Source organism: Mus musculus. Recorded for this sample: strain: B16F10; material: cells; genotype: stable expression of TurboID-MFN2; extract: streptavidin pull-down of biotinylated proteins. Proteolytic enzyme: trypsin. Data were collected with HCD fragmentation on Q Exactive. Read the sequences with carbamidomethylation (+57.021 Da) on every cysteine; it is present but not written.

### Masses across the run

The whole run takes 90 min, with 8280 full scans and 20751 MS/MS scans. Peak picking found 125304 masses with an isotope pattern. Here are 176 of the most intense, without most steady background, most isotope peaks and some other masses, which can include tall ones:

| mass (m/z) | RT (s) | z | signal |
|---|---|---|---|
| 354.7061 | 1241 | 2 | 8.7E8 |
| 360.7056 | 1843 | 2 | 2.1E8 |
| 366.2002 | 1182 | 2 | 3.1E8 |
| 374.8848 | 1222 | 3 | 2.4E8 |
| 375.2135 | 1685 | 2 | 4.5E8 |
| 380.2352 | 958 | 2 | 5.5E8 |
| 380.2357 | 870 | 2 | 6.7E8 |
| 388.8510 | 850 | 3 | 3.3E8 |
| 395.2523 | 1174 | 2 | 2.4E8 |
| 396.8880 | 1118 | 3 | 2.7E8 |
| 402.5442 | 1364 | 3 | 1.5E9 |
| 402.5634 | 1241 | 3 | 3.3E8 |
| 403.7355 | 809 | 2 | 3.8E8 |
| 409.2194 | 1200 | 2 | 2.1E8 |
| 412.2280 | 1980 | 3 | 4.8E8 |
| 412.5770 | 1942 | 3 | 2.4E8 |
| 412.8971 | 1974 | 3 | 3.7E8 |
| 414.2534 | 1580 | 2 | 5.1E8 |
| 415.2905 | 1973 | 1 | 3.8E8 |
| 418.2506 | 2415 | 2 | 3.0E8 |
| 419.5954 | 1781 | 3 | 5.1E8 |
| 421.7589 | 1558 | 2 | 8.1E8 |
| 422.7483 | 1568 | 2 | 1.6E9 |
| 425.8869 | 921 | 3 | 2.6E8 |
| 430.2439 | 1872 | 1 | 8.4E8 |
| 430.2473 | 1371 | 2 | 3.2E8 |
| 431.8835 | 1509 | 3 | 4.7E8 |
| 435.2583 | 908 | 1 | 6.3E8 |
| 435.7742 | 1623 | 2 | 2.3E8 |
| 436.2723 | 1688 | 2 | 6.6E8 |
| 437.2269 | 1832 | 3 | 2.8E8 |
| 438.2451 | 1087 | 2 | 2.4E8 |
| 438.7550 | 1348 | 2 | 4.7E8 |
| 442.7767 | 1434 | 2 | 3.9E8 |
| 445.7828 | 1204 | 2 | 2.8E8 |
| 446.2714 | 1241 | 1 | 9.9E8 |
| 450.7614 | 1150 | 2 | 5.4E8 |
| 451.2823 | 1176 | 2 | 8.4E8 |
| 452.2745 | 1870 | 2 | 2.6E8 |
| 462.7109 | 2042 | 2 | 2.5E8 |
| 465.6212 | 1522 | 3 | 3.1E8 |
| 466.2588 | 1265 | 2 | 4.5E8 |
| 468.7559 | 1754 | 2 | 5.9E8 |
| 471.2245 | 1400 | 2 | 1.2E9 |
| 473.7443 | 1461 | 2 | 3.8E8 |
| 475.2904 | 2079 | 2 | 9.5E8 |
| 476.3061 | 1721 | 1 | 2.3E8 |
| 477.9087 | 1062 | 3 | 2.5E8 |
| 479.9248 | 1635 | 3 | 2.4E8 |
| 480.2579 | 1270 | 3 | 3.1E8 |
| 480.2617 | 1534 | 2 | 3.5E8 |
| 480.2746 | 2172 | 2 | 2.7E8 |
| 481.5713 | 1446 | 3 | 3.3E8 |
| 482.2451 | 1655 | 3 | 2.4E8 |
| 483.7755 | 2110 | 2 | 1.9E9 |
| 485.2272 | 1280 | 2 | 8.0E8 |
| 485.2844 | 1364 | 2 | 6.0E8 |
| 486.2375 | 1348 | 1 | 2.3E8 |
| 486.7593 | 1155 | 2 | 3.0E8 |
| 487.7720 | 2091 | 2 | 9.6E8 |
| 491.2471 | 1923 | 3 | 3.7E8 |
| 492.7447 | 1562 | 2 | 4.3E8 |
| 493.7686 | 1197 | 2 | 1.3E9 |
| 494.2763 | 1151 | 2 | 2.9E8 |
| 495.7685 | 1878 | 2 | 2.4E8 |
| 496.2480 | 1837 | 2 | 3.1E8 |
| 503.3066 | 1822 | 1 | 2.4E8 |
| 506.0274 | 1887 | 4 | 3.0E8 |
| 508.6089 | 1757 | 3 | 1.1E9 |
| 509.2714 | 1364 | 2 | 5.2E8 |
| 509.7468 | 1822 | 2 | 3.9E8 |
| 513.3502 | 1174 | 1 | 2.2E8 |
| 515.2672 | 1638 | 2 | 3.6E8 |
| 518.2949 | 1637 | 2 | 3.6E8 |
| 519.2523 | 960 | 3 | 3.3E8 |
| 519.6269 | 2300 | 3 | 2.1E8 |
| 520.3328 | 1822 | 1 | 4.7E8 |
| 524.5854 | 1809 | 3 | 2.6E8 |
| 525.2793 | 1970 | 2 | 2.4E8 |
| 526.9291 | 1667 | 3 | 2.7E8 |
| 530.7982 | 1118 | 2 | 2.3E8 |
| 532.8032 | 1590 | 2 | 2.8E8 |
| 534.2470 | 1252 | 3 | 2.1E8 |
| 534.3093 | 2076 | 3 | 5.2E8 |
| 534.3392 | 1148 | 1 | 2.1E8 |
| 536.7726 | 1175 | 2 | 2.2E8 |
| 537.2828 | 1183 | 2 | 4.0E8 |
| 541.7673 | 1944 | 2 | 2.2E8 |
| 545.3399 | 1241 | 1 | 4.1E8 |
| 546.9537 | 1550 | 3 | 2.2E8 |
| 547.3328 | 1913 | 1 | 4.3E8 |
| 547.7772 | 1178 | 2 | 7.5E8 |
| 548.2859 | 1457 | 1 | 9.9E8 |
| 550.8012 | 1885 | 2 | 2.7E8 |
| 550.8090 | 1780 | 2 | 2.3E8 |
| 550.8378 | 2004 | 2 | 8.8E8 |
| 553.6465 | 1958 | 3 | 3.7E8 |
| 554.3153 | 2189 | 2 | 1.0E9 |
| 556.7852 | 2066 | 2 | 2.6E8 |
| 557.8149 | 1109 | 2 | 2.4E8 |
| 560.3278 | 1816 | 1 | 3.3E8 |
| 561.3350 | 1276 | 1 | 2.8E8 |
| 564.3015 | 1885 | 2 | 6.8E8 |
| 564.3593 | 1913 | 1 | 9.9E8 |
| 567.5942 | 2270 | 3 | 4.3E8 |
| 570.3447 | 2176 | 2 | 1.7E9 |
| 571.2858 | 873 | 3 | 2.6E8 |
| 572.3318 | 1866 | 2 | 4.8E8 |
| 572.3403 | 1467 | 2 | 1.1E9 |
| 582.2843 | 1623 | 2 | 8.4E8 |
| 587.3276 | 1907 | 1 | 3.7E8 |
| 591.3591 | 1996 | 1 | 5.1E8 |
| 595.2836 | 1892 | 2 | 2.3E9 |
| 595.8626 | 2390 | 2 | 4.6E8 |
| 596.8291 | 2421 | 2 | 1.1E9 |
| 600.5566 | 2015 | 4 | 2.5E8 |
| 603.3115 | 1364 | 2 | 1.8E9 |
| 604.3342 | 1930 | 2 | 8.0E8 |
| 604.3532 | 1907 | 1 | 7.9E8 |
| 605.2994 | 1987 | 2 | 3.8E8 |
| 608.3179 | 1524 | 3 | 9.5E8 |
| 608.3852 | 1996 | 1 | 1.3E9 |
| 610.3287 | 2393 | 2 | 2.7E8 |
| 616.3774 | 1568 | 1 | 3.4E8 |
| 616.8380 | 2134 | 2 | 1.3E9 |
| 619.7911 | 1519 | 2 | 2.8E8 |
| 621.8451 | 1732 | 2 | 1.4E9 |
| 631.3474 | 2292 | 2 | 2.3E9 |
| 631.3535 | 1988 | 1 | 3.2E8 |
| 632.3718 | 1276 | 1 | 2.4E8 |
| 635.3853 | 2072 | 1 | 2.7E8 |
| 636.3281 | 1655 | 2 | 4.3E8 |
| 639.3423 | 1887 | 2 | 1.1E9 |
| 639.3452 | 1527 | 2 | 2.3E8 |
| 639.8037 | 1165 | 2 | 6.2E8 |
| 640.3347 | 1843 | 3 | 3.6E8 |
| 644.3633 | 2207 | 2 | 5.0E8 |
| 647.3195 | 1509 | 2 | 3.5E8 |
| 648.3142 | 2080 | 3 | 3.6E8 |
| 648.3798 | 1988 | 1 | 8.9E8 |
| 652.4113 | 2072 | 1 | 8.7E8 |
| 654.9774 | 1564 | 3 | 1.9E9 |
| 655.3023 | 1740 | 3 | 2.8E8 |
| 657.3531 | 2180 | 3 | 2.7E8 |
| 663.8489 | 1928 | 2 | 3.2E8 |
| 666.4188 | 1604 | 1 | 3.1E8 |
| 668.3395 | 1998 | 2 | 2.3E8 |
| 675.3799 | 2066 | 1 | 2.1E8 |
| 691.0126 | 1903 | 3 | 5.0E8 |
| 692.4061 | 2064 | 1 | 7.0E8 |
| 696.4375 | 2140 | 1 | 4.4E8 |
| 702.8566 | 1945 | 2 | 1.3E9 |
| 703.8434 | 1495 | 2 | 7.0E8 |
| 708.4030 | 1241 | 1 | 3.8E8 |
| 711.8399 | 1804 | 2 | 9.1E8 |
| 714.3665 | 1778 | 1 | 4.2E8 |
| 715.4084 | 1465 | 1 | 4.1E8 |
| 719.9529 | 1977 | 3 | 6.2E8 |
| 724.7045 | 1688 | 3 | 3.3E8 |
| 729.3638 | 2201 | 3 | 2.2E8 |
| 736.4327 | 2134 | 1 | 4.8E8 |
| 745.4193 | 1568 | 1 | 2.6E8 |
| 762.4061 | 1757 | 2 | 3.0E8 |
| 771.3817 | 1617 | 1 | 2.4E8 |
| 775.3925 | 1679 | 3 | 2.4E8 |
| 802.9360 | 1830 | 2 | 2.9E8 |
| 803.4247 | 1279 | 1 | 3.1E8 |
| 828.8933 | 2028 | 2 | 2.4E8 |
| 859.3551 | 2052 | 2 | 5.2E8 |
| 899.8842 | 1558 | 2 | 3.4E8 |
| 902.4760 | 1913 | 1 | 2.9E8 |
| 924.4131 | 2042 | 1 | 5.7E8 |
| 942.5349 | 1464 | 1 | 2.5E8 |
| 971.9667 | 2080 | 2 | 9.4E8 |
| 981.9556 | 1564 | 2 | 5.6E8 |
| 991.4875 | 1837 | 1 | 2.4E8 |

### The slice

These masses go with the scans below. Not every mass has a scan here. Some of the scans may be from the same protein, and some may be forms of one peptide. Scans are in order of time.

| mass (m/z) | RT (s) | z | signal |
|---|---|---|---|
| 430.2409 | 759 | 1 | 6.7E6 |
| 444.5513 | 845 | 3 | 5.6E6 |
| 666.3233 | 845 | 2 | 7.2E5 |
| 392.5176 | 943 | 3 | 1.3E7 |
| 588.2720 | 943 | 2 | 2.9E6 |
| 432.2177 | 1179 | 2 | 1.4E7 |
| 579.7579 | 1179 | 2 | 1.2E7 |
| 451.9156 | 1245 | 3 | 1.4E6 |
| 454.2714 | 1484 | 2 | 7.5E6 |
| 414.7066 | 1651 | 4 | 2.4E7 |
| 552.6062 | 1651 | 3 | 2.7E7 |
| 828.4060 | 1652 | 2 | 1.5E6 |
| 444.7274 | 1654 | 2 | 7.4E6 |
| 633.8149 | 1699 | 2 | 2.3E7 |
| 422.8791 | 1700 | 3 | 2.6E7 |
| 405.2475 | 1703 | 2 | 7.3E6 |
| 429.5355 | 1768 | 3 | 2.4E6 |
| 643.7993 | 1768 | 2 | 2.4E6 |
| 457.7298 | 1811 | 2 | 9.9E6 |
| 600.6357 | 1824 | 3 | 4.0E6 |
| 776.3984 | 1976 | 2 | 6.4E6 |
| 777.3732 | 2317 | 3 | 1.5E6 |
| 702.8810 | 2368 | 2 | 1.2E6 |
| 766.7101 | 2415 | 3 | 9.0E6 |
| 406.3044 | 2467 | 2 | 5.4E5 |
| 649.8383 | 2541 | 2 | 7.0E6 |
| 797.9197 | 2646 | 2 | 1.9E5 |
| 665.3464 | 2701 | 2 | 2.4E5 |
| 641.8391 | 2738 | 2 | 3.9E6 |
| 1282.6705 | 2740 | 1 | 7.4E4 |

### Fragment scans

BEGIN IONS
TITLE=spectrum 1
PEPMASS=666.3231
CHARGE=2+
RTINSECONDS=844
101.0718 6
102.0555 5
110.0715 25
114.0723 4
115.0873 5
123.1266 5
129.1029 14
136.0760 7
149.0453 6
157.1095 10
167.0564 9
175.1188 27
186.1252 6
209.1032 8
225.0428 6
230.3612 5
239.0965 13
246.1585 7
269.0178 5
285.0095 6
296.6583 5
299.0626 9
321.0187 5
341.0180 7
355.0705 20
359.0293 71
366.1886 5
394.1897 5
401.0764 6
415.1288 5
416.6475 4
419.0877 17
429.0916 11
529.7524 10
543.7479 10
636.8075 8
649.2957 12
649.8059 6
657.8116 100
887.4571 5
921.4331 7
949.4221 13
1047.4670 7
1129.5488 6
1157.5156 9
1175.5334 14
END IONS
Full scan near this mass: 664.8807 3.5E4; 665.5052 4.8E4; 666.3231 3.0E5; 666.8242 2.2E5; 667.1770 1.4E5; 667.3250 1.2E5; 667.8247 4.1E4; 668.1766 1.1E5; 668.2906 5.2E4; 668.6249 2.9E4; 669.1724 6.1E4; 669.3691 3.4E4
Candidate: RQCQVNYHAR (99%)
From: Mitochondrial outer membrane protein SLC25A46 (Slc25a46, Q9CQS4)
Peaks accounted for: {"y1+": 175.1188, "y2+": 246.1585, "y7+": 887.4571, "y8+": 1047.4670, "y9+": 1175.5334, "b7+": 949.4221, "b8++": 543.7479, "b9+": 1157.5156, "y1-H2O+": 157.1095, "y3-NH3+": 366.1886, "a7+": 921.4331, "parent-NH3++": 657.8116, "internal-HA": 209.1032, "immonium Q": 101.0718, "immonium H": 110.0715, "immonium Y": 136.0760}

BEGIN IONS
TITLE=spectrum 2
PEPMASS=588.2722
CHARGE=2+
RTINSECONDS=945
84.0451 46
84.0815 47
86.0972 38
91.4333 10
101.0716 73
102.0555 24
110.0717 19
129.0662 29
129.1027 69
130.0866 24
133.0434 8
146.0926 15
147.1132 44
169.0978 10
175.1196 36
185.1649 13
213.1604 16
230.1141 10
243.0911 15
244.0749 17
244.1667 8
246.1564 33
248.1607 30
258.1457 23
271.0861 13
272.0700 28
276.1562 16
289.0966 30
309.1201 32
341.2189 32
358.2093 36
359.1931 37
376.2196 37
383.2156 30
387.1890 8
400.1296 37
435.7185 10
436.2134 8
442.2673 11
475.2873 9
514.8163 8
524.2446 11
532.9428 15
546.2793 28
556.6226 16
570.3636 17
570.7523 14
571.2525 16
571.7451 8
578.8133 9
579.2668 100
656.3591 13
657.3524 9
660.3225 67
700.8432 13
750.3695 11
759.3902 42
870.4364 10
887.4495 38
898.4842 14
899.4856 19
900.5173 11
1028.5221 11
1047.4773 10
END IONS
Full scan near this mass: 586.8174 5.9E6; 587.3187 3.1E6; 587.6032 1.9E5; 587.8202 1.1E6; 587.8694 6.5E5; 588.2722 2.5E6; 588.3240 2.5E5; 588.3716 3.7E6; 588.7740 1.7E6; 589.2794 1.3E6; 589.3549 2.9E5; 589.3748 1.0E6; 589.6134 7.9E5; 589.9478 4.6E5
Against scan 1, the neutral mass is about 156.10 Da lighter. Recurring here: scan 1's y1+, y2+, y7+ and y8+.
Candidate: QCQVNYHAR (99%)
From: Mitochondrial outer membrane protein SLC25A46 (Slc25a46, Q9CQS4)
Peaks accounted for: {"y1+": 175.1196, "y2+": 246.1564, "y3+": 383.2156, "y4+": 546.2793, "y5+": 660.3225, "y6+": 759.3902, "y7+": 887.4495, "y8+": 1047.4773, "y8++": 524.2446, "b2+": 289.0966, "y7-NH3++": 435.7185, "b2-H2O+": 271.0861, "b2-NH3+": 272.0700, "b3-NH3+": 400.1296, "a1+": 101.0716, "parent-H2O++": 579.2668, "immonium Q-NH3": 84.0451, "immonium H": 110.0717, "immonium C(cam)": 133.0434}

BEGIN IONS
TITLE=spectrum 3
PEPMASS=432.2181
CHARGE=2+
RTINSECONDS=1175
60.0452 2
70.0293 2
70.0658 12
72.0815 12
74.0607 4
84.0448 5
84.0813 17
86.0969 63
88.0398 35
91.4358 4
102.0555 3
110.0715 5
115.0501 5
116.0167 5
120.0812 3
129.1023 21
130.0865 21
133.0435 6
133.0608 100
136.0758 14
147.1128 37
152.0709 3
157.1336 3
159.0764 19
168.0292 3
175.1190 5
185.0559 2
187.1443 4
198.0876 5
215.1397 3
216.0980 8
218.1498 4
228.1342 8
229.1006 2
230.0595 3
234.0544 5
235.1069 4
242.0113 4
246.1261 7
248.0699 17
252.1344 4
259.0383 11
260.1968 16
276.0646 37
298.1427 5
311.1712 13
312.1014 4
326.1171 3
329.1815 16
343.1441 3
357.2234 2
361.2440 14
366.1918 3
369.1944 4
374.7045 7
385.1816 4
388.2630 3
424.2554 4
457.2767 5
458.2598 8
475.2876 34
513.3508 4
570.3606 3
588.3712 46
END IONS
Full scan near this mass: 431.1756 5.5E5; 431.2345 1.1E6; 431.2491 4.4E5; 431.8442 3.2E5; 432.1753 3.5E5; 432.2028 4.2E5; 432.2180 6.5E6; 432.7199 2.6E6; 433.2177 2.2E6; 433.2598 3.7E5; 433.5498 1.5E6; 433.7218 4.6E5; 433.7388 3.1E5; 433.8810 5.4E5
Candidate: DCINTIK (99%)
From: Mitochondrial outer membrane protein SLC25A46 (Slc25a46, Q9CQS4)
Peaks accounted for: {"y1+": 147.1128, "y2+": 260.1968, "y3+": 361.2440, "y4+": 475.2876, "y5+": 588.3712, "y6++": 374.7045, "b2+": 276.0646, "y1-H2O+": 129.1023, "y1-NH3+": 130.0865, "y4-H2O+": 457.2767, "y4-NH3+": 458.2598, "y5-H2O+": 570.3606, "y6-NH3++": 366.1918, "a1+": 88.0398, "a2+": 248.0699, "internal-TI-CO": 187.1443, "internal-NT-H2O": 198.0876, "internal-TI": 215.1397, "internal-NT": 216.0980, "internal-IN": 228.1342, "internal-INT-H2O": 311.1712, "internal-INT": 329.1815, "immonium T": 74.0607, "immonium K-NH3": 84.0813, "immonium L/I": 86.0969, "immonium C(cam)": 133.0435}

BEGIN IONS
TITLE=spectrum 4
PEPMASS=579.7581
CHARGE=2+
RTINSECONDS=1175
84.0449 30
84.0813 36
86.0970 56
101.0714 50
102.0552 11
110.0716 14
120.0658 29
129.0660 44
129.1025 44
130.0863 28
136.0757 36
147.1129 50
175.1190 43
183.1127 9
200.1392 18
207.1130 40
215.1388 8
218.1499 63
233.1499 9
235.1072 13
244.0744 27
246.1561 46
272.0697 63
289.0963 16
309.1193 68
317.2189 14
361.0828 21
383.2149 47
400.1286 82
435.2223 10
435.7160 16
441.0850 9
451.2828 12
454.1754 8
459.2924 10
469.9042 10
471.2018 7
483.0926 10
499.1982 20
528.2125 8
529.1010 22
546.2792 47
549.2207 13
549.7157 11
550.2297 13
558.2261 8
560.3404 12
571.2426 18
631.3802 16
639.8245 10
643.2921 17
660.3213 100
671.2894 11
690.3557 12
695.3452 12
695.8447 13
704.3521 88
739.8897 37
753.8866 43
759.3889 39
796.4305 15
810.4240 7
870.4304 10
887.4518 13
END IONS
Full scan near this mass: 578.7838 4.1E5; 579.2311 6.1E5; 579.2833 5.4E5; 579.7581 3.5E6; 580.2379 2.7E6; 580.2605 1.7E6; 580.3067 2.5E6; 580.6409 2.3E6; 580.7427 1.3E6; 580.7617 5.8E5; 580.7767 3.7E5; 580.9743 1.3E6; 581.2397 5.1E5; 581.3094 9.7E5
Compared with scan 2, the neutral mass is about 17.03 Da lighter. Shared peaks include that scan's y1+, y2+, y3+, y4+, y5+, y6+ and y7+. Shifted by that mass: that scan's b2+ to 272.0697.
Candidate: (-17.03)-QCQVNYHAR (99%)
From: Mitochondrial outer membrane protein SLC25A46 (Slc25a46, Q9CQS4)
Peaks accounted for: {"y1+": 175.1190, "y2+": 246.1561, "y3+": 383.2149, "y4+": 546.2792, "y5+": 660.3213, "y6+": 759.3889, "y7+": 887.4518, "b2+": 272.0697, "b3+": 400.1286, "b4+": 499.1982, "y5-NH3+": 643.2921, "y7-NH3++": 435.7160, "a1+": 84.0449, "a2+": 244.0744, "a4+": 471.2018, "parent-NH3++": 571.2426, "immonium Q": 101.0714, "immonium H": 110.0716, "immonium Y": 136.0757}

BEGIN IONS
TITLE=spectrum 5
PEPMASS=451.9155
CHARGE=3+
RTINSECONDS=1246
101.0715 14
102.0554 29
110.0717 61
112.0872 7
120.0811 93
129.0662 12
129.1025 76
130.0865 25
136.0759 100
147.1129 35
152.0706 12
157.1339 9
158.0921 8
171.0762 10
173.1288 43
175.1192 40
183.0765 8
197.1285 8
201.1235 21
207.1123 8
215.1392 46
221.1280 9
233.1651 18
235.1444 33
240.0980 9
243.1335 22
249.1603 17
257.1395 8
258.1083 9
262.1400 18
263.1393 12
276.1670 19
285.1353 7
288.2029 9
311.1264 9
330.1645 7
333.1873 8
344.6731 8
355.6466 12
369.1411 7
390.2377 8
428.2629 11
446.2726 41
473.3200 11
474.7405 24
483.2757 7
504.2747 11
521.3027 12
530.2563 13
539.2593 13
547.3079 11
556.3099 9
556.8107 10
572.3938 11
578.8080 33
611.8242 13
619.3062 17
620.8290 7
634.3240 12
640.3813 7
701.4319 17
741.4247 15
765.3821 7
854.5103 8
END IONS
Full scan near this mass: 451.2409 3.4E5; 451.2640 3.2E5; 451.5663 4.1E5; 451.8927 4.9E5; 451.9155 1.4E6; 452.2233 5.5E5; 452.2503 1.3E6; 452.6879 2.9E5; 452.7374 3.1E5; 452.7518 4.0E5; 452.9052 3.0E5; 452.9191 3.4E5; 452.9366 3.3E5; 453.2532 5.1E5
Candidate: LEEQITHIKDK (99%)
From: HAUS augmin-like complex subunit 3 (Haus3, Q8QZX2)
Peaks accounted for: {"y1+": 147.1129, "y2+": 262.1400, "y3+": 390.2377, "y5+": 640.3813, "y6+": 741.4247, "y7+": 854.5103, "y9++": 556.3099, "y10++": 620.8290, "b2+": 243.1335, "y1-H2O+": 129.1025, "y1-NH3+": 130.0865, "y8-NH3++": 483.2757, "y9-H2O++": 547.3079, "y10-H2O++": 611.8242, "a2+": 215.1392, "immonium Q": 101.0715, "immonium E": 102.0554, "immonium H": 110.0717, "y9++ isotope": 556.8107}

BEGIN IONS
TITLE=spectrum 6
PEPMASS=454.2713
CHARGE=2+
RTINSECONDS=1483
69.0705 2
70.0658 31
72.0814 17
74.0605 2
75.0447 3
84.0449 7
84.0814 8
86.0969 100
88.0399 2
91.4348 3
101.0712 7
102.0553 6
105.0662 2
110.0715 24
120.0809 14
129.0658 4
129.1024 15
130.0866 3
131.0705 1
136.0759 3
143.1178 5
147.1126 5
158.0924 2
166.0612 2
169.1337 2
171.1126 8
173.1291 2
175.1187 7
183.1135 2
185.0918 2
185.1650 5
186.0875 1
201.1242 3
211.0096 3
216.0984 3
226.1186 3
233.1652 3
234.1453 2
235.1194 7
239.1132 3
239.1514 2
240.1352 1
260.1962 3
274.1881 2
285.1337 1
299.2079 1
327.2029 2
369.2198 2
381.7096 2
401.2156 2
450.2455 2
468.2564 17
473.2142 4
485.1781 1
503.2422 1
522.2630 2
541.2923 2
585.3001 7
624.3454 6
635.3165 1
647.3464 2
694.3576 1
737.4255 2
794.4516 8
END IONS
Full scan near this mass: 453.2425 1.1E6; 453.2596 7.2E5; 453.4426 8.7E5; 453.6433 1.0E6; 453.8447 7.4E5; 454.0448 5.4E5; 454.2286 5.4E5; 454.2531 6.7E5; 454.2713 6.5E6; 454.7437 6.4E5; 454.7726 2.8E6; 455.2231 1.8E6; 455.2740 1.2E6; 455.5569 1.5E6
Candidate: IGLGVPHSK (99%)
From: Mitochondrial outer membrane protein SLC25A46 (Slc25a46, Q9CQS4)
Peaks accounted for: {"y1+": 147.1126, "y2+": 234.1453, "y4+": 468.2564, "y6+": 624.3454, "y7+": 737.4255, "y7++": 369.2198, "y8+": 794.4516, "b2+": 171.1126, "y1-H2O+": 129.1024, "y1-NH3+": 130.0866, "y4-H2O+": 450.2455, "y4-NH3++": 226.1186, "a2+": 143.1178, "internal-PH": 235.1194, "internal-GLGV": 327.2029, "immonium P": 70.0658, "immonium V": 72.0814, "immonium K-NH3": 84.0814, "immonium L/I": 86.0969, "immonium H": 110.0715}

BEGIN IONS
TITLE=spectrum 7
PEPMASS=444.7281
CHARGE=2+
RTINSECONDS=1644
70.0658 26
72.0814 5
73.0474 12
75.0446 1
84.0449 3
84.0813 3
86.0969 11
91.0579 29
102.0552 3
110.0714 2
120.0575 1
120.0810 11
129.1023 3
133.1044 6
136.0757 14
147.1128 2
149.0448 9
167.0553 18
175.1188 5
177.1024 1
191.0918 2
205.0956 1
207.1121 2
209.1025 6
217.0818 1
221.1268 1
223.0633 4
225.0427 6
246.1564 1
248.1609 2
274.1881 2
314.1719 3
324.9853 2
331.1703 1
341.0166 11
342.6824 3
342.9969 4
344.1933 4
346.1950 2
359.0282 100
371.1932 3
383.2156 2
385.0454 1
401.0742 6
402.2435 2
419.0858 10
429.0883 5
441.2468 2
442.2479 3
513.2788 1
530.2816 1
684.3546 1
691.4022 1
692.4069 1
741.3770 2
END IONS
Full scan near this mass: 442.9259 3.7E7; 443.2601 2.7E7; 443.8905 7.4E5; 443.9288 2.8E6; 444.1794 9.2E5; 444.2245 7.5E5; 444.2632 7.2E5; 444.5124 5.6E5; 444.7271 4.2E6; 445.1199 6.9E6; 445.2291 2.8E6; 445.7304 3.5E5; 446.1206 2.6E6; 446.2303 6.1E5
Candidate: FGGPFHAR (98%)
From: Mitochondrial outer membrane protein SLC25A46 (Slc25a46, Q9CQS4)
Peaks accounted for: {"y1+": 175.1188, "y2+": 246.1564, "y3+": 383.2156, "y4+": 530.2816, "y5++": 314.1719, "y6+": 684.3546, "y6++": 342.6824, "y7+": 741.3770, "y7++": 371.1932, "b2+": 205.0956, "a2+": 177.1024, "immonium P": 70.0658, "immonium H": 110.0714, "immonium F": 120.0810}

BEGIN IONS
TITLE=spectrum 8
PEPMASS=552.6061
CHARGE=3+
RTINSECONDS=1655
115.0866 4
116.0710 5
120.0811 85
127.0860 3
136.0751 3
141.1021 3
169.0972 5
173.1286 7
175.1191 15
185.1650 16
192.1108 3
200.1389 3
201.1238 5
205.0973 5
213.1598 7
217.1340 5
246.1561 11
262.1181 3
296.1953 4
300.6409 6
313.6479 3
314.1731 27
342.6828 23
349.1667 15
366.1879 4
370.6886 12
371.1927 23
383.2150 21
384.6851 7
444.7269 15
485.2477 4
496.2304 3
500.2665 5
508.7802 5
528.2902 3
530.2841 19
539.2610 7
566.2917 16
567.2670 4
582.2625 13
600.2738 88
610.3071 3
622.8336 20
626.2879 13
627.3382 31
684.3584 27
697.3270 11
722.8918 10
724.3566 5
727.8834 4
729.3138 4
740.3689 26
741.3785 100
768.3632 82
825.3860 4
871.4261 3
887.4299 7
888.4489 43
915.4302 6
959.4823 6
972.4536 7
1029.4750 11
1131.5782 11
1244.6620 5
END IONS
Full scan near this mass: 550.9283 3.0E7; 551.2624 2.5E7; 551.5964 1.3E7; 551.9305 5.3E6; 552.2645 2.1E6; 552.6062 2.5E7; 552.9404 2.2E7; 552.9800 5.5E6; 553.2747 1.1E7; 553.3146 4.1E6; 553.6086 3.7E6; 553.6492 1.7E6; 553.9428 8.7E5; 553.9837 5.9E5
Compared with scan 7, the neutral mass is about 767.35 Da heavier. Shared peaks include that scan's y2+, y3+, y4+, y5++, y6+, y6++, y7+ and y7++. Shifted by that mass: scan 7's b2+ to 972.4536 (b10+ here).
Candidate: GGVRDDPAFGGPFHAR (99%)
From: Mitochondrial outer membrane protein SLC25A46 (Slc25a46, Q9CQS4)
Peaks accounted for: {"y1+": 175.1191, "y2+": 246.1561, "y3+": 383.2150, "y3++": 192.1108, "y4+": 530.2841, "y5+": 627.3382, "y5++": 314.1731, "y6+": 684.3584, "y6++": 342.6828, "y7+": 741.3785, "y7++": 371.1927, "y8+": 888.4489, "y8++": 444.7269, "y9+": 959.4823, "b5+": 485.2477, "b6+": 600.2738, "b6++": 300.6409, "b7+": 697.3270, "b7++": 349.1667, "b8+": 768.3632, "b8++": 384.6851, "b9+": 915.4302, "b10+": 972.4536, "b11+": 1029.4750, "y3-NH3+": 366.1879, "y5-NH3+": 610.3071, "y7-NH3+": 724.3566, "y8-NH3+": 871.4261, "b6-H2O+": 582.2625, "a8+": 740.3689, "internal-PA-CO": 141.1021, "internal-PA": 169.0972, "internal-FG": 205.0973, "internal-FGG": 262.1181, "immonium F": 120.0811}

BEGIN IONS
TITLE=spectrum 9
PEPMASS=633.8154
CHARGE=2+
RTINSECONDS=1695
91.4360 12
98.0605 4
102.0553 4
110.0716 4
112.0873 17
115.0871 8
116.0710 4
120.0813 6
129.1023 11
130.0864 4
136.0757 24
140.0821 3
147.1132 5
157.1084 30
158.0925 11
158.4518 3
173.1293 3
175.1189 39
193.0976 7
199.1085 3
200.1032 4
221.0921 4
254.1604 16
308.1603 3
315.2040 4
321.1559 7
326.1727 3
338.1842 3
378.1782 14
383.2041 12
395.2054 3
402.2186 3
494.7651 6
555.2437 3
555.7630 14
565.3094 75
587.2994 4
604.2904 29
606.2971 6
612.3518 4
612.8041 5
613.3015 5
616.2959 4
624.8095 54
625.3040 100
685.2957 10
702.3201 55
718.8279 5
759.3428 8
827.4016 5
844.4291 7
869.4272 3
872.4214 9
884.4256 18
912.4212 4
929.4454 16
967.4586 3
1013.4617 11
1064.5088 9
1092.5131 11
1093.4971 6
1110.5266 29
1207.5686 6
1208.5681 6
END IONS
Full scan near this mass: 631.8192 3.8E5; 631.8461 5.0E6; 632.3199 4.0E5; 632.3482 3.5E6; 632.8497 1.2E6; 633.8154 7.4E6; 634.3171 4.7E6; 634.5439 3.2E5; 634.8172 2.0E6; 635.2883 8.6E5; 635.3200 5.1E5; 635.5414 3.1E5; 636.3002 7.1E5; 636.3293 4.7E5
Candidate: RPEGFDGLGYR (99%)
From: Mitochondrial outer membrane protein SLC25A46 (Slc25a46, Q9CQS4)
Peaks accounted for: {"y1+": 175.1189, "y2+": 338.1842, "y3+": 395.2054, "y5+": 565.3094, "y7+": 827.4016, "y8+": 884.4256, "y9+": 1013.4617, "y10+": 1110.5266, "y10++": 555.7630, "b2+": 254.1604, "b3+": 383.2041, "b5+": 587.2994, "b6+": 702.3201, "b7+": 759.3428, "b8+": 872.4214, "b9+": 929.4454, "b10+": 1092.5131, "y1-H2O+": 157.1084, "y1-NH3+": 158.0925, "y2-NH3+": 321.1559, "y3-NH3+": 378.1782, "y10-NH3+": 1093.4971, "b6-NH3+": 685.2957, "b9-NH3+": 912.4212, "a8+": 844.4291, "a10+": 1064.5088, "parent-H2O++": 624.8095, "parent-NH3++": 625.3040, "internal-GY-CO": 193.0976, "internal-GY": 221.0921, "immonium E": 102.0553, "immonium R-NH3": 112.0873, "immonium F": 120.0813, "immonium Y": 136.0757}

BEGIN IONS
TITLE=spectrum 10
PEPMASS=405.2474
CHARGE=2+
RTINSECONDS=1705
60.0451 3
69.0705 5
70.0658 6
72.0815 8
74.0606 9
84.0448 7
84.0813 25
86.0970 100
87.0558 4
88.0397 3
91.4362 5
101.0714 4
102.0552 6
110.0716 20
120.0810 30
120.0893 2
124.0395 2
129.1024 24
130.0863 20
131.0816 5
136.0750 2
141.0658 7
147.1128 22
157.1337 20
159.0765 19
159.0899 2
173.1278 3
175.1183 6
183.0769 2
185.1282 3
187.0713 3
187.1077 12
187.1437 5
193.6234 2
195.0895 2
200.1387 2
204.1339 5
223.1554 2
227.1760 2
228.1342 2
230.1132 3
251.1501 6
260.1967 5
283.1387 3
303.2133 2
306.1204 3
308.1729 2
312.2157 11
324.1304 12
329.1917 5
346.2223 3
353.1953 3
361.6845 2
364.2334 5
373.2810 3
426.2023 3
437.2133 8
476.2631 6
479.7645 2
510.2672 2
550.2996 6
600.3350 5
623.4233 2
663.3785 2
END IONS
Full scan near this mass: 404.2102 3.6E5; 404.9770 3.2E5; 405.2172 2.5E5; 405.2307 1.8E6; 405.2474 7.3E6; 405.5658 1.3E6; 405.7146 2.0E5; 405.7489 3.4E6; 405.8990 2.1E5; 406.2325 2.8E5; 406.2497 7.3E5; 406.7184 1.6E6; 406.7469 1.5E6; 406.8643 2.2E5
Candidate: GEHLLLK (90%)
From: Mitochondrial outer membrane protein SLC25A46 (Slc25a46, Q9CQS4)
Peaks accounted for: {"y1+": 147.1128, "y2+": 260.1967, "y3+": 373.2810, "y5+": 623.4233, "y5++": 312.2157, "b2+": 187.0713, "b3+": 324.1304, "b4+": 437.2133, "b5+": 550.2996, "b6+": 663.3785, "y1-H2O+": 129.1024, "y1-NH3+": 130.0863, "b3-H2O+": 306.1204, "a2+": 159.0765, "internal-HL-CO": 223.1554, "internal-LL": 227.1760, "internal-HL": 251.1501, "internal-HLL": 364.2334, "immonium E-H2O": 84.0448, "immonium K-NH3": 84.0813, "immonium L/I": 86.0970, "immonium E": 102.0552, "immonium H": 110.0716}

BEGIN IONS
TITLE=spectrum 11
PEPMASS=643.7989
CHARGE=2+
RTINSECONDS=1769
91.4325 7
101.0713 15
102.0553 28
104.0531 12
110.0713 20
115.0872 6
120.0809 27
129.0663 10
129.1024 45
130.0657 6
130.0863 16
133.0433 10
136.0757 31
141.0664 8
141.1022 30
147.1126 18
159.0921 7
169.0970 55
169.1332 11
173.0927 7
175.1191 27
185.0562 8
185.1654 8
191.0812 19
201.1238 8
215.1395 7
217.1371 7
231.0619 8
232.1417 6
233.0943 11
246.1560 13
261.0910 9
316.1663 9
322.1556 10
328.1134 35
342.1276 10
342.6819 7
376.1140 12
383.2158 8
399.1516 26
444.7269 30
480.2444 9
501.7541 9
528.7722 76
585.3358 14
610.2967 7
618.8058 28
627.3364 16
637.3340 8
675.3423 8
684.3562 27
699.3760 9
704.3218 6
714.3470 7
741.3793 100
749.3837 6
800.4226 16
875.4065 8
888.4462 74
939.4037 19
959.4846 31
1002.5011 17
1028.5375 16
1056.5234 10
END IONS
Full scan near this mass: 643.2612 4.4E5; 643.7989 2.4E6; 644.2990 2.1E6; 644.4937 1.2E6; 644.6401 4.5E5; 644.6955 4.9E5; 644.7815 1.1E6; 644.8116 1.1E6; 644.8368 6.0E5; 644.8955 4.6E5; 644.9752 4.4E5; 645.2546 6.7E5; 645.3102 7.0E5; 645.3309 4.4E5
Against scan 8, the neutral mass is about 369.21 Da lighter. Recurring here: that scan's y3+, y5+, y6+, y6++, y7+, y8+, y8++ and y9+. Shifted by that mass: scan 8's b6+ to 231.0619 (b2+ here), b7+ to 328.1134 (b3+ here), b8+ to 399.1516 (b4+ here).
Candidate: DDPAFGGPFHAR (99%)
From: Mitochondrial outer membrane protein SLC25A46 (Slc25a46, Q9CQS4)
Peaks accounted for: {"y1+": 175.1191, "y2+": 246.1560, "y3+": 383.2158, "y5+": 627.3364, "y6+": 684.3562, "y6++": 342.6819, "y7+": 741.3793, "y8+": 888.4462, "y8++": 444.7269, "y9+": 959.4846, "y9++": 480.2444, "y10++": 528.7722, "b2+": 231.0619, "b3+": 328.1134, "b4+": 399.1516, "internal-PA-CO": 141.1022, "internal-PA": 169.0970, "internal-PAF": 316.1663, "immonium H": 110.0713, "immonium F": 120.0809}

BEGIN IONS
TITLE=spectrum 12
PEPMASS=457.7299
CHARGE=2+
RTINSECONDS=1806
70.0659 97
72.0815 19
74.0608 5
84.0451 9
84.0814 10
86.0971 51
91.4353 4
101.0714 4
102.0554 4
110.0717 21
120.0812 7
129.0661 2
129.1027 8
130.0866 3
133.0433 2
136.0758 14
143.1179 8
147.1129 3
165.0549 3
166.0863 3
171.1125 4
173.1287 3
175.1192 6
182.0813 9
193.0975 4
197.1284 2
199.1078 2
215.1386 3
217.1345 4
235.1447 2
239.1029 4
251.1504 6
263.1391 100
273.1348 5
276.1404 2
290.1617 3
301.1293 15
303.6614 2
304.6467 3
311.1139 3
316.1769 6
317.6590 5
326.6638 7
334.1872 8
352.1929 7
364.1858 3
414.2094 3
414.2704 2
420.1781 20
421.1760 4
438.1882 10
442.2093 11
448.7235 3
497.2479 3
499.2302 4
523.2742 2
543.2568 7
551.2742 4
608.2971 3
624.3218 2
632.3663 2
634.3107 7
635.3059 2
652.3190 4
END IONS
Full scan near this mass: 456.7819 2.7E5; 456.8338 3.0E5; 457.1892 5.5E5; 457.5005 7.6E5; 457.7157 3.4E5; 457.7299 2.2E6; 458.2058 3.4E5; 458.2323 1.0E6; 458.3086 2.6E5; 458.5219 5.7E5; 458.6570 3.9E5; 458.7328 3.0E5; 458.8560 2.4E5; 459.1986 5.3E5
Candidate: HYHLTPF (90%)
From: Mitochondrial outer membrane protein SLC25A46 (Slc25a46, Q9CQS4)
Peaks accounted for: {"y1+": 166.0863, "y2+": 263.1391, "y3+": 364.1858, "b2+": 301.1293, "b3+": 438.1882, "b4+": 551.2742, "b4++": 276.1404, "b5+": 652.3190, "b5++": 326.6638, "b3-H2O+": 420.1781, "b5-H2O+": 634.3107, "b5-H2O++": 317.6590, "a2+": 273.1348, "a4+": 523.2742, "a5+": 624.3218, "parent-H2O++": 448.7235, "internal-TP-CO": 171.1125, "internal-LT-H2O": 197.1284, "internal-TP": 199.1078, "internal-LT": 215.1386, "internal-HL": 251.1504, "immonium P": 70.0659, "immonium T": 74.0608, "immonium L/I": 86.0971, "immonium H": 110.0717, "immonium F": 120.0812, "immonium Y": 136.0758}

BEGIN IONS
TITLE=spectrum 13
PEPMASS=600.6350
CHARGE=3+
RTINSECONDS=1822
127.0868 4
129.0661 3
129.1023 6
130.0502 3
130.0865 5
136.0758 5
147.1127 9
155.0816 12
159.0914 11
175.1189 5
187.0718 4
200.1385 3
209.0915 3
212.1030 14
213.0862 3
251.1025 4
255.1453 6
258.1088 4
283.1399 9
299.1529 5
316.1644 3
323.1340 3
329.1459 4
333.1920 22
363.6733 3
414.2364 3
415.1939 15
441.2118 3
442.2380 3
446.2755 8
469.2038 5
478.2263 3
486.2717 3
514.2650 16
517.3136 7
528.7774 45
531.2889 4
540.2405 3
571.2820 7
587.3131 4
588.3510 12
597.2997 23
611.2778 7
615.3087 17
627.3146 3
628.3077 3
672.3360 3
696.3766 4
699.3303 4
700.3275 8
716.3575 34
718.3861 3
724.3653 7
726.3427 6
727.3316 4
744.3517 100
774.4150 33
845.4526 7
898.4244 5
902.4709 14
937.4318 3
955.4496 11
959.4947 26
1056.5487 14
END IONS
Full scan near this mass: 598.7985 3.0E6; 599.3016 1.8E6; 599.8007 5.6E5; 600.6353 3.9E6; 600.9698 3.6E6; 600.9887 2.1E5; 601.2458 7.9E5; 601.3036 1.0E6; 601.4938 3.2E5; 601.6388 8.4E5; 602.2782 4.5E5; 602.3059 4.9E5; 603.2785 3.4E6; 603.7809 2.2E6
Candidate: REEVTEPGGAGEAALWK (99%)
From: Tudor and KH domain-containing protein (Tdrkh, Q80VL1)
Peaks accounted for: {"y1+": 147.1127, "y2+": 333.1920, "y3+": 446.2755, "y4+": 517.3136, "y5+": 588.3510, "y7+": 774.4150, "y8+": 845.4526, "y9+": 902.4709, "y10+": 959.4947, "y11+": 1056.5487, "y11++": 528.7774, "b3+": 415.1939, "b4+": 514.2650, "b5+": 615.3087, "b6+": 744.3517, "b8+": 898.4244, "b9+": 955.4496, "b9++": 478.2263, "y1-H2O+": 129.1023, "y1-NH3+": 130.0865, "y2-NH3+": 316.1644, "b5-H2O+": 597.2997, "b5-H2O++": 299.1529, "b6-H2O+": 726.3427, "b6-NH3+": 727.3316, "b6-H2O++": 363.6733, "b9-H2O+": 937.4318, "a5+": 587.3131, "a6+": 716.3575, "internal-PG-CO": 127.0868, "internal-GA": 129.0661, "internal-PG": 155.0816, "internal-GE": 187.0718, "internal-PGG": 212.1030, "internal-AGE": 258.1088, "internal-PGGA": 283.1399, "internal-AGEA": 329.1459, "internal-PGGAGE": 469.2038, "immonium W": 159.0914}

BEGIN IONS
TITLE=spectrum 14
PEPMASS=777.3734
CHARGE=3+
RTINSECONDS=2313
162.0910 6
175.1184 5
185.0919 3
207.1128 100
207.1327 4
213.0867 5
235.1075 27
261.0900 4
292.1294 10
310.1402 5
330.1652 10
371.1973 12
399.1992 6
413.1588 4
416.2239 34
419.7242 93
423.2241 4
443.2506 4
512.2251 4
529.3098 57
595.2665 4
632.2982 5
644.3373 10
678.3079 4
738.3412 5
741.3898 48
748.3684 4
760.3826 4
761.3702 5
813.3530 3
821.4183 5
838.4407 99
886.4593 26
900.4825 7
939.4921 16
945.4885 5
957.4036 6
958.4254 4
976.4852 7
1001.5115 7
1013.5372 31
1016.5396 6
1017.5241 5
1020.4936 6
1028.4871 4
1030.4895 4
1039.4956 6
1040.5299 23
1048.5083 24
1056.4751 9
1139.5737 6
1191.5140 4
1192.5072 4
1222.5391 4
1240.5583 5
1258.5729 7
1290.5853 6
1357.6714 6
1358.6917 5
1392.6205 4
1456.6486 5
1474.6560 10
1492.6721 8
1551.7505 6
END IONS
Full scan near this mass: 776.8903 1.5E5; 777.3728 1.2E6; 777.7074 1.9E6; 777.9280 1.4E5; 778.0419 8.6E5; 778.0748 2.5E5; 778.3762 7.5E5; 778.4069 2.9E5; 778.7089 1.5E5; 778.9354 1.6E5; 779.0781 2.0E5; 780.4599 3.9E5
Candidate: SFGSGTELGHW(+31.99)VTTPPDIPGSR (90%)
From: Mitochondrial outer membrane protein SLC25A46 (Slc25a46, Q9CQS4)
Peaks accounted for: {"y1+": 175.1184, "y4+": 416.2239, "y5+": 529.3098, "y6+": 644.3373, "y7+": 741.3898, "y7++": 371.1973, "y8+": 838.4407, "y8++": 419.7242, "y9+": 939.4921, "y10+": 1040.5299, "y12+": 1357.6714, "y14+": 1551.7505, "y18++": 976.4852, "y20++": 1048.5083, "b2+": 235.1075, "b3+": 292.1294, "b11+": 1191.5140, "b12+": 1290.5853, "b14+": 1492.6721, "y4-NH3+": 399.1992, "y8-NH3+": 821.4183, "y20-H2O++": 1039.4956, "b14-H2O+": 1474.6560, "a2+": 207.1128, "internal-PD-CO": 185.0919, "internal-PD": 213.0867, "internal-PPD": 310.1402, "internal-GHW(+31.99)": 413.1588, "internal-PPDI": 423.2241, "internal-GHW(+31.99)V": 512.2251, "b11+ isotope": 1192.5072}

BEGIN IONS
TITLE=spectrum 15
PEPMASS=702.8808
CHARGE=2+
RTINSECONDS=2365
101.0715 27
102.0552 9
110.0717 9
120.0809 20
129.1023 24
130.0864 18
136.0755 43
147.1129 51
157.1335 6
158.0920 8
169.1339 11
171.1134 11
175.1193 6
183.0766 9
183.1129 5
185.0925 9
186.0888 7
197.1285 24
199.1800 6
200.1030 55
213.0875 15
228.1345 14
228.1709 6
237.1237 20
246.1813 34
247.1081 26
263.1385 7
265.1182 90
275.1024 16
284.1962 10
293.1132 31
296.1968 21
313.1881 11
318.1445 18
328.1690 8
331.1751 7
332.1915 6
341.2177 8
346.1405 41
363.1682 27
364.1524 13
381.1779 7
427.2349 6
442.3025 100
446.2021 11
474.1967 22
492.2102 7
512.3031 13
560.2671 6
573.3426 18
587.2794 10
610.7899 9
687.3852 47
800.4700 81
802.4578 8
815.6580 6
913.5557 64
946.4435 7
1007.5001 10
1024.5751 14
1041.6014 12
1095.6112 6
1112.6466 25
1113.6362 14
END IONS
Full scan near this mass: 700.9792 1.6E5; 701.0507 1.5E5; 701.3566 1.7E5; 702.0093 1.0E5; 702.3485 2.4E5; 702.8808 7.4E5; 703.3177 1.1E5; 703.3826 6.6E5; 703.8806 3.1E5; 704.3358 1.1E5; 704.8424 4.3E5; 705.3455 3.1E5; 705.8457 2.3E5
Candidate: EYAQLLNMPVVK (99%)
From: HAUS augmin-like complex subunit 3 (Haus3, Q8QZX2)
Peaks accounted for: {"y1+": 147.1129, "y2+": 246.1813, "y4+": 442.3025, "y5+": 573.3426, "y6+": 687.3852, "y7+": 800.4700, "y8+": 913.5557, "y10+": 1112.6466, "b2+": 293.1132, "b3+": 364.1524, "b4+": 492.2102, "y1-H2O+": 129.1023, "y1-NH3+": 130.0864, "y2-H2O+": 228.1709, "b2-H2O+": 275.1024, "b3-H2O+": 346.1405, "b4-H2O+": 474.1967, "b5-H2O+": 587.2794, "a1+": 102.0552, "a2+": 265.1182, "internal-PV-CO": 169.1339, "internal-PV": 197.1285, "internal-AQ": 200.1030, "internal-LN": 228.1345, "internal-PVV": 296.1968, "internal-AQL": 313.1881, "internal-MPV": 328.1690, "internal-LLN": 341.2177, "internal-YAQ": 363.1682, "internal-MPVV": 427.2349, "immonium Q": 101.0715, "immonium Y": 136.0755}

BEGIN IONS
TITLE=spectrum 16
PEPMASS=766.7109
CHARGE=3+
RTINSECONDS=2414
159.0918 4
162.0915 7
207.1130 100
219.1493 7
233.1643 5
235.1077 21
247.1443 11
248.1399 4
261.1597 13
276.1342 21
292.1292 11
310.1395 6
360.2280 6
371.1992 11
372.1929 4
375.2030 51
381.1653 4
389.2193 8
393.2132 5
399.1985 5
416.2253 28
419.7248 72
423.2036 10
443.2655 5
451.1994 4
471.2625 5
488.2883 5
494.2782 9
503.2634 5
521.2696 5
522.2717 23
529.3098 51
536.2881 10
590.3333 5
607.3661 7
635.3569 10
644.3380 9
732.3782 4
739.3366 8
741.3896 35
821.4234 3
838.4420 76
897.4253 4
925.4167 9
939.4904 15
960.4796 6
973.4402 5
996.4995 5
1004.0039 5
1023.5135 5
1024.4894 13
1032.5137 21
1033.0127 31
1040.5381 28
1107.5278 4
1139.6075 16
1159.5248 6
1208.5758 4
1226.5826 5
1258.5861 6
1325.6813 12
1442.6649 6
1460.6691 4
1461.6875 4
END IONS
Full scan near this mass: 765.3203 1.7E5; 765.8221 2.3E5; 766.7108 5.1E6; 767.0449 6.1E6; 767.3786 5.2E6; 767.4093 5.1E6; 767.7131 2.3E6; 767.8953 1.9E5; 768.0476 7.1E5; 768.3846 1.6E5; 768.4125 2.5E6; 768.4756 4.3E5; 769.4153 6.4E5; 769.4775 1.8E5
Relative to scan 14, the neutral mass is about 31.99 Da lighter. Recurring here: scan 14's y5+, y6+, y7+, y7++, y8+, y8++, y9+ and y10+. Shifted by that mass, divided by the ion's charge: that scan's b11+ to 1159.5248, b12+ to 1258.5861, b14+ to 1460.6691, y12+ to 1325.6813, y18++ to 960.4796.
Candidate: SFGSGTELGHWVTTPPDIPGSR (99%)
From: Mitochondrial outer membrane protein SLC25A46 (Slc25a46, Q9CQS4)
Peaks accounted for: {"y4+": 416.2253, "y5+": 529.3098, "y6+": 644.3380, "y7+": 741.3896, "y7++": 371.1992, "y8+": 838.4420, "y8++": 419.7248, "y9+": 939.4904, "y10+": 1040.5381, "y11+": 1139.6075, "y12+": 1325.6813, "y18++": 960.4796, "y19++": 1004.0039, "y20++": 1032.5137, "b2+": 235.1077, "b3+": 292.1292, "b10+": 973.4402, "b11+": 1159.5248, "b12+": 1258.5861, "b14+": 1460.6691, "y4-NH3+": 399.1985, "y8-NH3+": 821.4234, "y10-NH3+": 1023.5135, "b14-H2O+": 1442.6649, "a2+": 207.1130, "internal-PPD": 310.1395, "internal-GHW": 381.1653, "immonium W": 159.0918, "y20++ isotope": 1033.0127}

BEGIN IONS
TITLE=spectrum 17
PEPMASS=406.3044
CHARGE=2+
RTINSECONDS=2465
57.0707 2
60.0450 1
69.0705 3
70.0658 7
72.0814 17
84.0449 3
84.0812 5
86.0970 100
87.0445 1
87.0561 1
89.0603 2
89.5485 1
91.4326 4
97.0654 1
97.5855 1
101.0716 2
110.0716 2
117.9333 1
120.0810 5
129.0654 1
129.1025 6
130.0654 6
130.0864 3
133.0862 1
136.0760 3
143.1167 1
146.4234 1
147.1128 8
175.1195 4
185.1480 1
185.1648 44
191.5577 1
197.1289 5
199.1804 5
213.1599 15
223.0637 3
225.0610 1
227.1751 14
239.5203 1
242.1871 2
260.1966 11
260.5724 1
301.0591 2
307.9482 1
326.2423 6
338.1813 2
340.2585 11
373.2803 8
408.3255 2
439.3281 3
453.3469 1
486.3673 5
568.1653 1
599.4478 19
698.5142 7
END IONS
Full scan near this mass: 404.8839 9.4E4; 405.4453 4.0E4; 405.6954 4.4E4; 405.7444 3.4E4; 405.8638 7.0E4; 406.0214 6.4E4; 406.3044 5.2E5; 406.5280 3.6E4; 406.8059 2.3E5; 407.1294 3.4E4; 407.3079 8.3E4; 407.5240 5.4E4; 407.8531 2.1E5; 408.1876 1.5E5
Candidate: IVLLILK (90%)
From: Mitochondrial outer membrane protein SLC25A46 (Slc25a46, Q9CQS4) (or a close relative)
Peaks accounted for: {"y1+": 147.1128, "y2+": 260.1966, "y3+": 373.2803, "y4+": 486.3673, "y5+": 599.4478, "y6+": 698.5142, "b2+": 213.1599, "b3+": 326.2423, "b4+": 439.3281, "y1-H2O+": 129.1025, "y1-NH3+": 130.0864, "y2-H2O+": 242.1871, "a2+": 185.1648, "internal-LL-CO": 199.1804, "internal-LL": 227.1751, "internal-LLI": 340.2585, "immonium V": 72.0814, "immonium K-NH3": 84.0812, "immonium L/I": 86.0970}

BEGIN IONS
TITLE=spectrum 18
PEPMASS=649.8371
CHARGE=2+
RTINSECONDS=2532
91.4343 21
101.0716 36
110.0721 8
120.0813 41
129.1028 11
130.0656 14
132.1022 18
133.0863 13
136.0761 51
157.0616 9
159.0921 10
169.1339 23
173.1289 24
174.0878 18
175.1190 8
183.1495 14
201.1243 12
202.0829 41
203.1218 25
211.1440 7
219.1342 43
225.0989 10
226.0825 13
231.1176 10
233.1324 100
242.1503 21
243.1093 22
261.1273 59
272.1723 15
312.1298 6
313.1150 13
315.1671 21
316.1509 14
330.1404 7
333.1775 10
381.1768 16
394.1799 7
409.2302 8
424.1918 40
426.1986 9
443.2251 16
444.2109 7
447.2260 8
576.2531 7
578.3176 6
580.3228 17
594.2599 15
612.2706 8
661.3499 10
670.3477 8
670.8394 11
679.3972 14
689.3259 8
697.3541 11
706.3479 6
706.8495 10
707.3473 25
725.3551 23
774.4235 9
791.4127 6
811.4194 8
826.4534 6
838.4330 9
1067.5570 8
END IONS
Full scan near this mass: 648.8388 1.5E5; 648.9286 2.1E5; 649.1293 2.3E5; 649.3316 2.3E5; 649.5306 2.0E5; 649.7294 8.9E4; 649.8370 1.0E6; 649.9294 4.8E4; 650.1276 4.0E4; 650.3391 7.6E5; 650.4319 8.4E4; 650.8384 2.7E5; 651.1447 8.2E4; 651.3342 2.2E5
Candidate: M(+15.99)IYSTLLQNSI (99%)
From: Mitochondrial outer membrane protein SLC25A46 (Slc25a46, Q9CQS4)
Peaks accounted for: {"y1+": 132.1022, "y2+": 219.1342, "y3+": 333.1775, "b2+": 261.1273, "b3+": 424.1918, "b5+": 612.2706, "b6+": 725.3551, "b7+": 838.4330, "y2-H2O+": 201.1243, "y3-H2O+": 315.1671, "y3-NH3+": 316.1509, "y4-H2O+": 443.2251, "y4-NH3+": 444.2109, "b4-CH4SO+": 447.2260, "b5-H2O+": 594.2599, "b6-H2O+": 707.3473, "a2+": 233.1324, "internal-NS-CO": 174.0878, "internal-NS": 202.0829, "internal-LQ": 242.1503, "internal-QN": 243.1093, "internal-QNS-H2O": 312.1298, "internal-QNS": 330.1404, "immonium Q": 101.0716, "immonium Y": 136.0761}

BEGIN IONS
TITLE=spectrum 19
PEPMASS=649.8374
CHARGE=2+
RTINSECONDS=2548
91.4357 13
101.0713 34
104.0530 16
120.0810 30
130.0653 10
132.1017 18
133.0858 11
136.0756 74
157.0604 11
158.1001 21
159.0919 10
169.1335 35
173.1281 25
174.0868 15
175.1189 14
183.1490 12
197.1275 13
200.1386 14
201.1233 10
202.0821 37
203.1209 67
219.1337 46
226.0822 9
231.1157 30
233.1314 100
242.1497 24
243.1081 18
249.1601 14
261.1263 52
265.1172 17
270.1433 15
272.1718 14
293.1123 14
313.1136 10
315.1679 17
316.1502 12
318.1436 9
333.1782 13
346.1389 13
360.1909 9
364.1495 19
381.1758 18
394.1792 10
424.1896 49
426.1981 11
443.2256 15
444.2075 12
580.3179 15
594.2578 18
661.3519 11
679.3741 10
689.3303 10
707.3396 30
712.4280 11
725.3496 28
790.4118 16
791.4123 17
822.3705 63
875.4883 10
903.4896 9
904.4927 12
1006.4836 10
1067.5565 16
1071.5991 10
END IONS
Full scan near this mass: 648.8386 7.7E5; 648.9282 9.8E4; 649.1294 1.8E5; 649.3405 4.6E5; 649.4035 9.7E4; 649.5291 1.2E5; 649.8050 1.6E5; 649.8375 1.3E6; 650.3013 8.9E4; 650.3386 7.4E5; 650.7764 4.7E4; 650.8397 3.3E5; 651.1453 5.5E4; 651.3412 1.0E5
Same precursor as scan 18 and at about the same time. The peaks in common include that scan's b2+, b3+, b6+, y1+, y2+ and y3+.
Candidate: M(+15.99)IYSTLLQNSI (99%)
From: Mitochondrial outer membrane protein SLC25A46 (Slc25a46, Q9CQS4)
Peaks accounted for: {"y1+": 132.1017, "y2+": 219.1337, "y3+": 333.1782, "y8+": 875.4883, "b2+": 261.1263, "b3+": 424.1896, "b6+": 725.3496, "y2-H2O+": 201.1233, "y3-H2O+": 315.1679, "y3-NH3+": 316.1502, "y4-H2O+": 443.2256, "y4-NH3+": 444.2075, "b2-CH4SO+": 197.1275, "b3-CH4SO+": 360.1909, "b5-H2O+": 594.2578, "b6-CH4SO+": 661.3519, "b6-H2O+": 707.3396, "a2+": 233.1314, "immonium Q": 101.0713, "immonium M": 104.0530, "immonium Y": 136.0756}

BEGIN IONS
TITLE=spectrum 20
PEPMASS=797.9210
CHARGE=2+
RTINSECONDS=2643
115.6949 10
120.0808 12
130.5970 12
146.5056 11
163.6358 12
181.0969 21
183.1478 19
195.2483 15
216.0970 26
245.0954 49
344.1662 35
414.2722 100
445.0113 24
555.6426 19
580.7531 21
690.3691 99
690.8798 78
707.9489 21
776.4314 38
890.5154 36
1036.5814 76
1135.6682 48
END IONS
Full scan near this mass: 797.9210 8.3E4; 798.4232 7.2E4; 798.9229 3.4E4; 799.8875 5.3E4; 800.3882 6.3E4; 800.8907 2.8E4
Candidate: TNPM(+15.99)VFLSQFPLGK (90%)
From: HAUS augmin-like complex subunit 3 (Haus3, Q8QZX2)
Peaks accounted for: {"y4+": 414.2722, "y7+": 776.4314, "y9+": 1036.5814, "y10+": 1135.6682, "y12++": 690.3691, "b2+": 216.0970, "internal-PM(+15.99)": 245.0954, "internal-PM(+15.99)V": 344.1662, "immonium F": 120.0808}

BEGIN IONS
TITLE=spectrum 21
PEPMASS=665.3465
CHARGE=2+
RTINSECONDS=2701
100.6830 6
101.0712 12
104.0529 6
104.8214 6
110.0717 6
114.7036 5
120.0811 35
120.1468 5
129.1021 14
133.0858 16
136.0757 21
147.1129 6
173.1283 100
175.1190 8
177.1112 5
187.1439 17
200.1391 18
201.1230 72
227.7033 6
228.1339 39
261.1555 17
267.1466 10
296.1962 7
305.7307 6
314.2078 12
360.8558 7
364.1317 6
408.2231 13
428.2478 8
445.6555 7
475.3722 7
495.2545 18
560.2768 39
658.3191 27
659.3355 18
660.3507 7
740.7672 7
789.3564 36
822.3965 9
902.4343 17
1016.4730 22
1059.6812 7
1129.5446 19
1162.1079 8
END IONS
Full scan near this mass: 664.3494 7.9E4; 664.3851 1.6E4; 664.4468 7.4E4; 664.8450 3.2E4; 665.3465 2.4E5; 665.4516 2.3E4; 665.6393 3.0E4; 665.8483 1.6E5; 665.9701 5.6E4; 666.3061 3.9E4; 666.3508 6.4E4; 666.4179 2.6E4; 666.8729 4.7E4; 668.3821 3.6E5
Candidate: SIINIMYSFNK (99%)
From: Mitochondrial outer membrane protein SLC25A46 (Slc25a46, Q9CQS4)
Peaks accounted for: {"y1+": 147.1129, "y2+": 261.1555, "y3+": 408.2231, "y4+": 495.2545, "y5+": 658.3191, "y6+": 789.3564, "y7+": 902.4343, "y8+": 1016.4730, "b2+": 201.1230, "b3+": 314.2078, "b4+": 428.2478, "y1-H2O+": 129.1021, "b3-H2O+": 296.1962, "a2+": 173.1283, "internal-IN-CO": 200.1391, "internal-IN": 228.1339, "immonium M": 104.0529, "immonium F": 120.0811, "immonium Y": 136.0757}

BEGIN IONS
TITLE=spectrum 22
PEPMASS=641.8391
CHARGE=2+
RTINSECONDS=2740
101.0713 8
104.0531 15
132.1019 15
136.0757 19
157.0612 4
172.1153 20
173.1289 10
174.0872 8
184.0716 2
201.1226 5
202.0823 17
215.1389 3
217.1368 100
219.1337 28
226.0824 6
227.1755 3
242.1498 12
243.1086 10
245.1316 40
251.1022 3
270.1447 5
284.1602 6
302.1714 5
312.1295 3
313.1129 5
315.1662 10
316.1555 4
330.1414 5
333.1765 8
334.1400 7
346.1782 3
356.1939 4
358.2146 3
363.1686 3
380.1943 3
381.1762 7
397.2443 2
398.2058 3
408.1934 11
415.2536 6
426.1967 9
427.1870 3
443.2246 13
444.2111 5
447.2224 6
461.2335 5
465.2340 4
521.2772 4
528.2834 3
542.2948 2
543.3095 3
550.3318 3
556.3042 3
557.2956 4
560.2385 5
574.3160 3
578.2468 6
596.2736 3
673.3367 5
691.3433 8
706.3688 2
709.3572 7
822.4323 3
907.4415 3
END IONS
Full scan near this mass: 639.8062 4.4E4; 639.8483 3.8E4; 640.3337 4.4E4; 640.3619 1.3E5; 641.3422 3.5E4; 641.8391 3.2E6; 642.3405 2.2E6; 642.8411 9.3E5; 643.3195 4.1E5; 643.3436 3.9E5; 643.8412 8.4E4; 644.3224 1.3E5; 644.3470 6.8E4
Relative to scan 18, the neutral mass is about 16.00 Da lighter. The peaks in common include scan 18's y1+, y2+ and y3+. Shifted by that mass: that scan's b2+ to 245.1316, b3+ to 408.1934, b5+ to 596.2736, b6+ to 709.3572, b7+ to 822.4323.
Candidate: MIYSTLLQNSI (99%)
From: Mitochondrial outer membrane protein SLC25A46 (Slc25a46, Q9CQS4)
Peaks accounted for: {"y1+": 132.1019, "y2+": 219.1337, "y3+": 333.1765, "y4+": 461.2335, "y5+": 574.3160, "b2+": 245.1316, "b3+": 408.1934, "b5+": 596.2736, "b6+": 709.3572, "b7+": 822.4323, "y2-H2O+": 201.1226, "y3-H2O+": 315.1662, "y4-H2O+": 443.2246, "y4-NH3+": 444.2111, "y5-H2O+": 556.3042, "y5-NH3+": 557.2956, "b6-H2O+": 691.3433, "a2+": 217.1368, "a3+": 380.1943, "internal-NS-CO": 174.0872, "internal-NS-H2O": 184.0716, "internal-NS": 202.0823, "internal-TL": 215.1389, "internal-LL": 227.1755, "internal-LQ": 242.1498, "internal-QN": 243.1086, "internal-YS": 251.1022, "internal-STL-H2O": 284.1602, "internal-STL": 302.1714, "internal-QNS-H2O": 312.1295, "internal-QNS": 330.1414, "internal-LQN": 356.1939, "internal-STLL": 415.2536, "internal-IYST": 465.2340, "immonium Q": 101.0713, "immonium M": 104.0531, "immonium Y": 136.0757}

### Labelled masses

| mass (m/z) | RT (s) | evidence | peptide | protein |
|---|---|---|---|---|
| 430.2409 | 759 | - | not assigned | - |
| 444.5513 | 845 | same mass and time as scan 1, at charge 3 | RQCQVNYHAR | Slc25a46 |
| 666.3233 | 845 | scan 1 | RQCQVNYHAR | Slc25a46 |
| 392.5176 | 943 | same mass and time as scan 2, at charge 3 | QCQVNYHAR | Slc25a46 |
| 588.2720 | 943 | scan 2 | QCQVNYHAR | Slc25a46 |
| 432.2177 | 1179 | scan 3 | DCINTIK | Slc25a46 |
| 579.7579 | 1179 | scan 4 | (-17.03)-QCQVNYHAR | Slc25a46 |
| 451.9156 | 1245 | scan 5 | LEEQITHIKDK | Haus3 |
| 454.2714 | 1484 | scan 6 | IGLGVPHSK | Slc25a46 |
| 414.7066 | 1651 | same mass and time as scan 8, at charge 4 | GGVRDDPAFGGPFHAR | Slc25a46 |
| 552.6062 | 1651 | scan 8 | GGVRDDPAFGGPFHAR | Slc25a46 |
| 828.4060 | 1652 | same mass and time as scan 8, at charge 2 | GGVRDDPAFGGPFHAR | Slc25a46 |
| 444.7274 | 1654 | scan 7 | FGGPFHAR | Slc25a46 |
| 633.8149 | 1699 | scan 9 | RPEGFDGLGYR | Slc25a46 |
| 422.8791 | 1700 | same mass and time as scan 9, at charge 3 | RPEGFDGLGYR | Slc25a46 |
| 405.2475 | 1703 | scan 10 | GEHLLLK | Slc25a46 |
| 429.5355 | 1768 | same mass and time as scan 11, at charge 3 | DDPAFGGPFHAR | Slc25a46 |
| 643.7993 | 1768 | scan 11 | DDPAFGGPFHAR | Slc25a46 |
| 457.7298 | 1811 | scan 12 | HYHLTPF | Slc25a46 |
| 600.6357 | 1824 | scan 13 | REEVTEPGGAGEAALWK | Tdrkh |
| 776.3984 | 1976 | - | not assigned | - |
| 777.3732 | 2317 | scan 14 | SFGSGTELGHW(+31.99)VTTPPDIPGSR | Slc25a46 |
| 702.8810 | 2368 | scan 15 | EYAQLLNMPVVK | Haus3 |
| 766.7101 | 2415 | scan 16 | SFGSGTELGHWVTTPPDIPGSR | Slc25a46 |
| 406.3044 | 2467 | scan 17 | IVLLILK | Slc25a46 (or a close relative) |
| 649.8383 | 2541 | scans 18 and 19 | M(+15.99)IYSTLLQNSI | Slc25a46 |
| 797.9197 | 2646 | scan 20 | TNPM(+15.99)VFLSQFPLGK | Haus3 |
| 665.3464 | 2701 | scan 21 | SIINIMYSFNK | Slc25a46 |
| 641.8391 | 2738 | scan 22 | MIYSTLLQNSI | Slc25a46 |
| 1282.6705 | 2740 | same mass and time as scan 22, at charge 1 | MIYSTLLQNSI | Slc25a46 |

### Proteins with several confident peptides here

- Scans 1, 2, 3, 4, 6, 7, 8, 9, 10, 11, 12, 14, 16, 17, 18, 19, 21 and 22: 14 peptides of Mitochondrial outer membrane protein SLC25A46 (Slc25a46, Q9CQS4). These scans cover residues 5-53, 125-152, 200-206, 248-256, 285-291, 371-377 and 408-418 of its 418 residues. 1 of the peptides could also come from a close relative.
- Scans 5, 15 and 20: 3 peptides of HAUS augmin-like complex subunit 3 (Haus3, Q8QZX2). These scans cover residues 189-202, 324-334 and 342-353 of its 570 residues.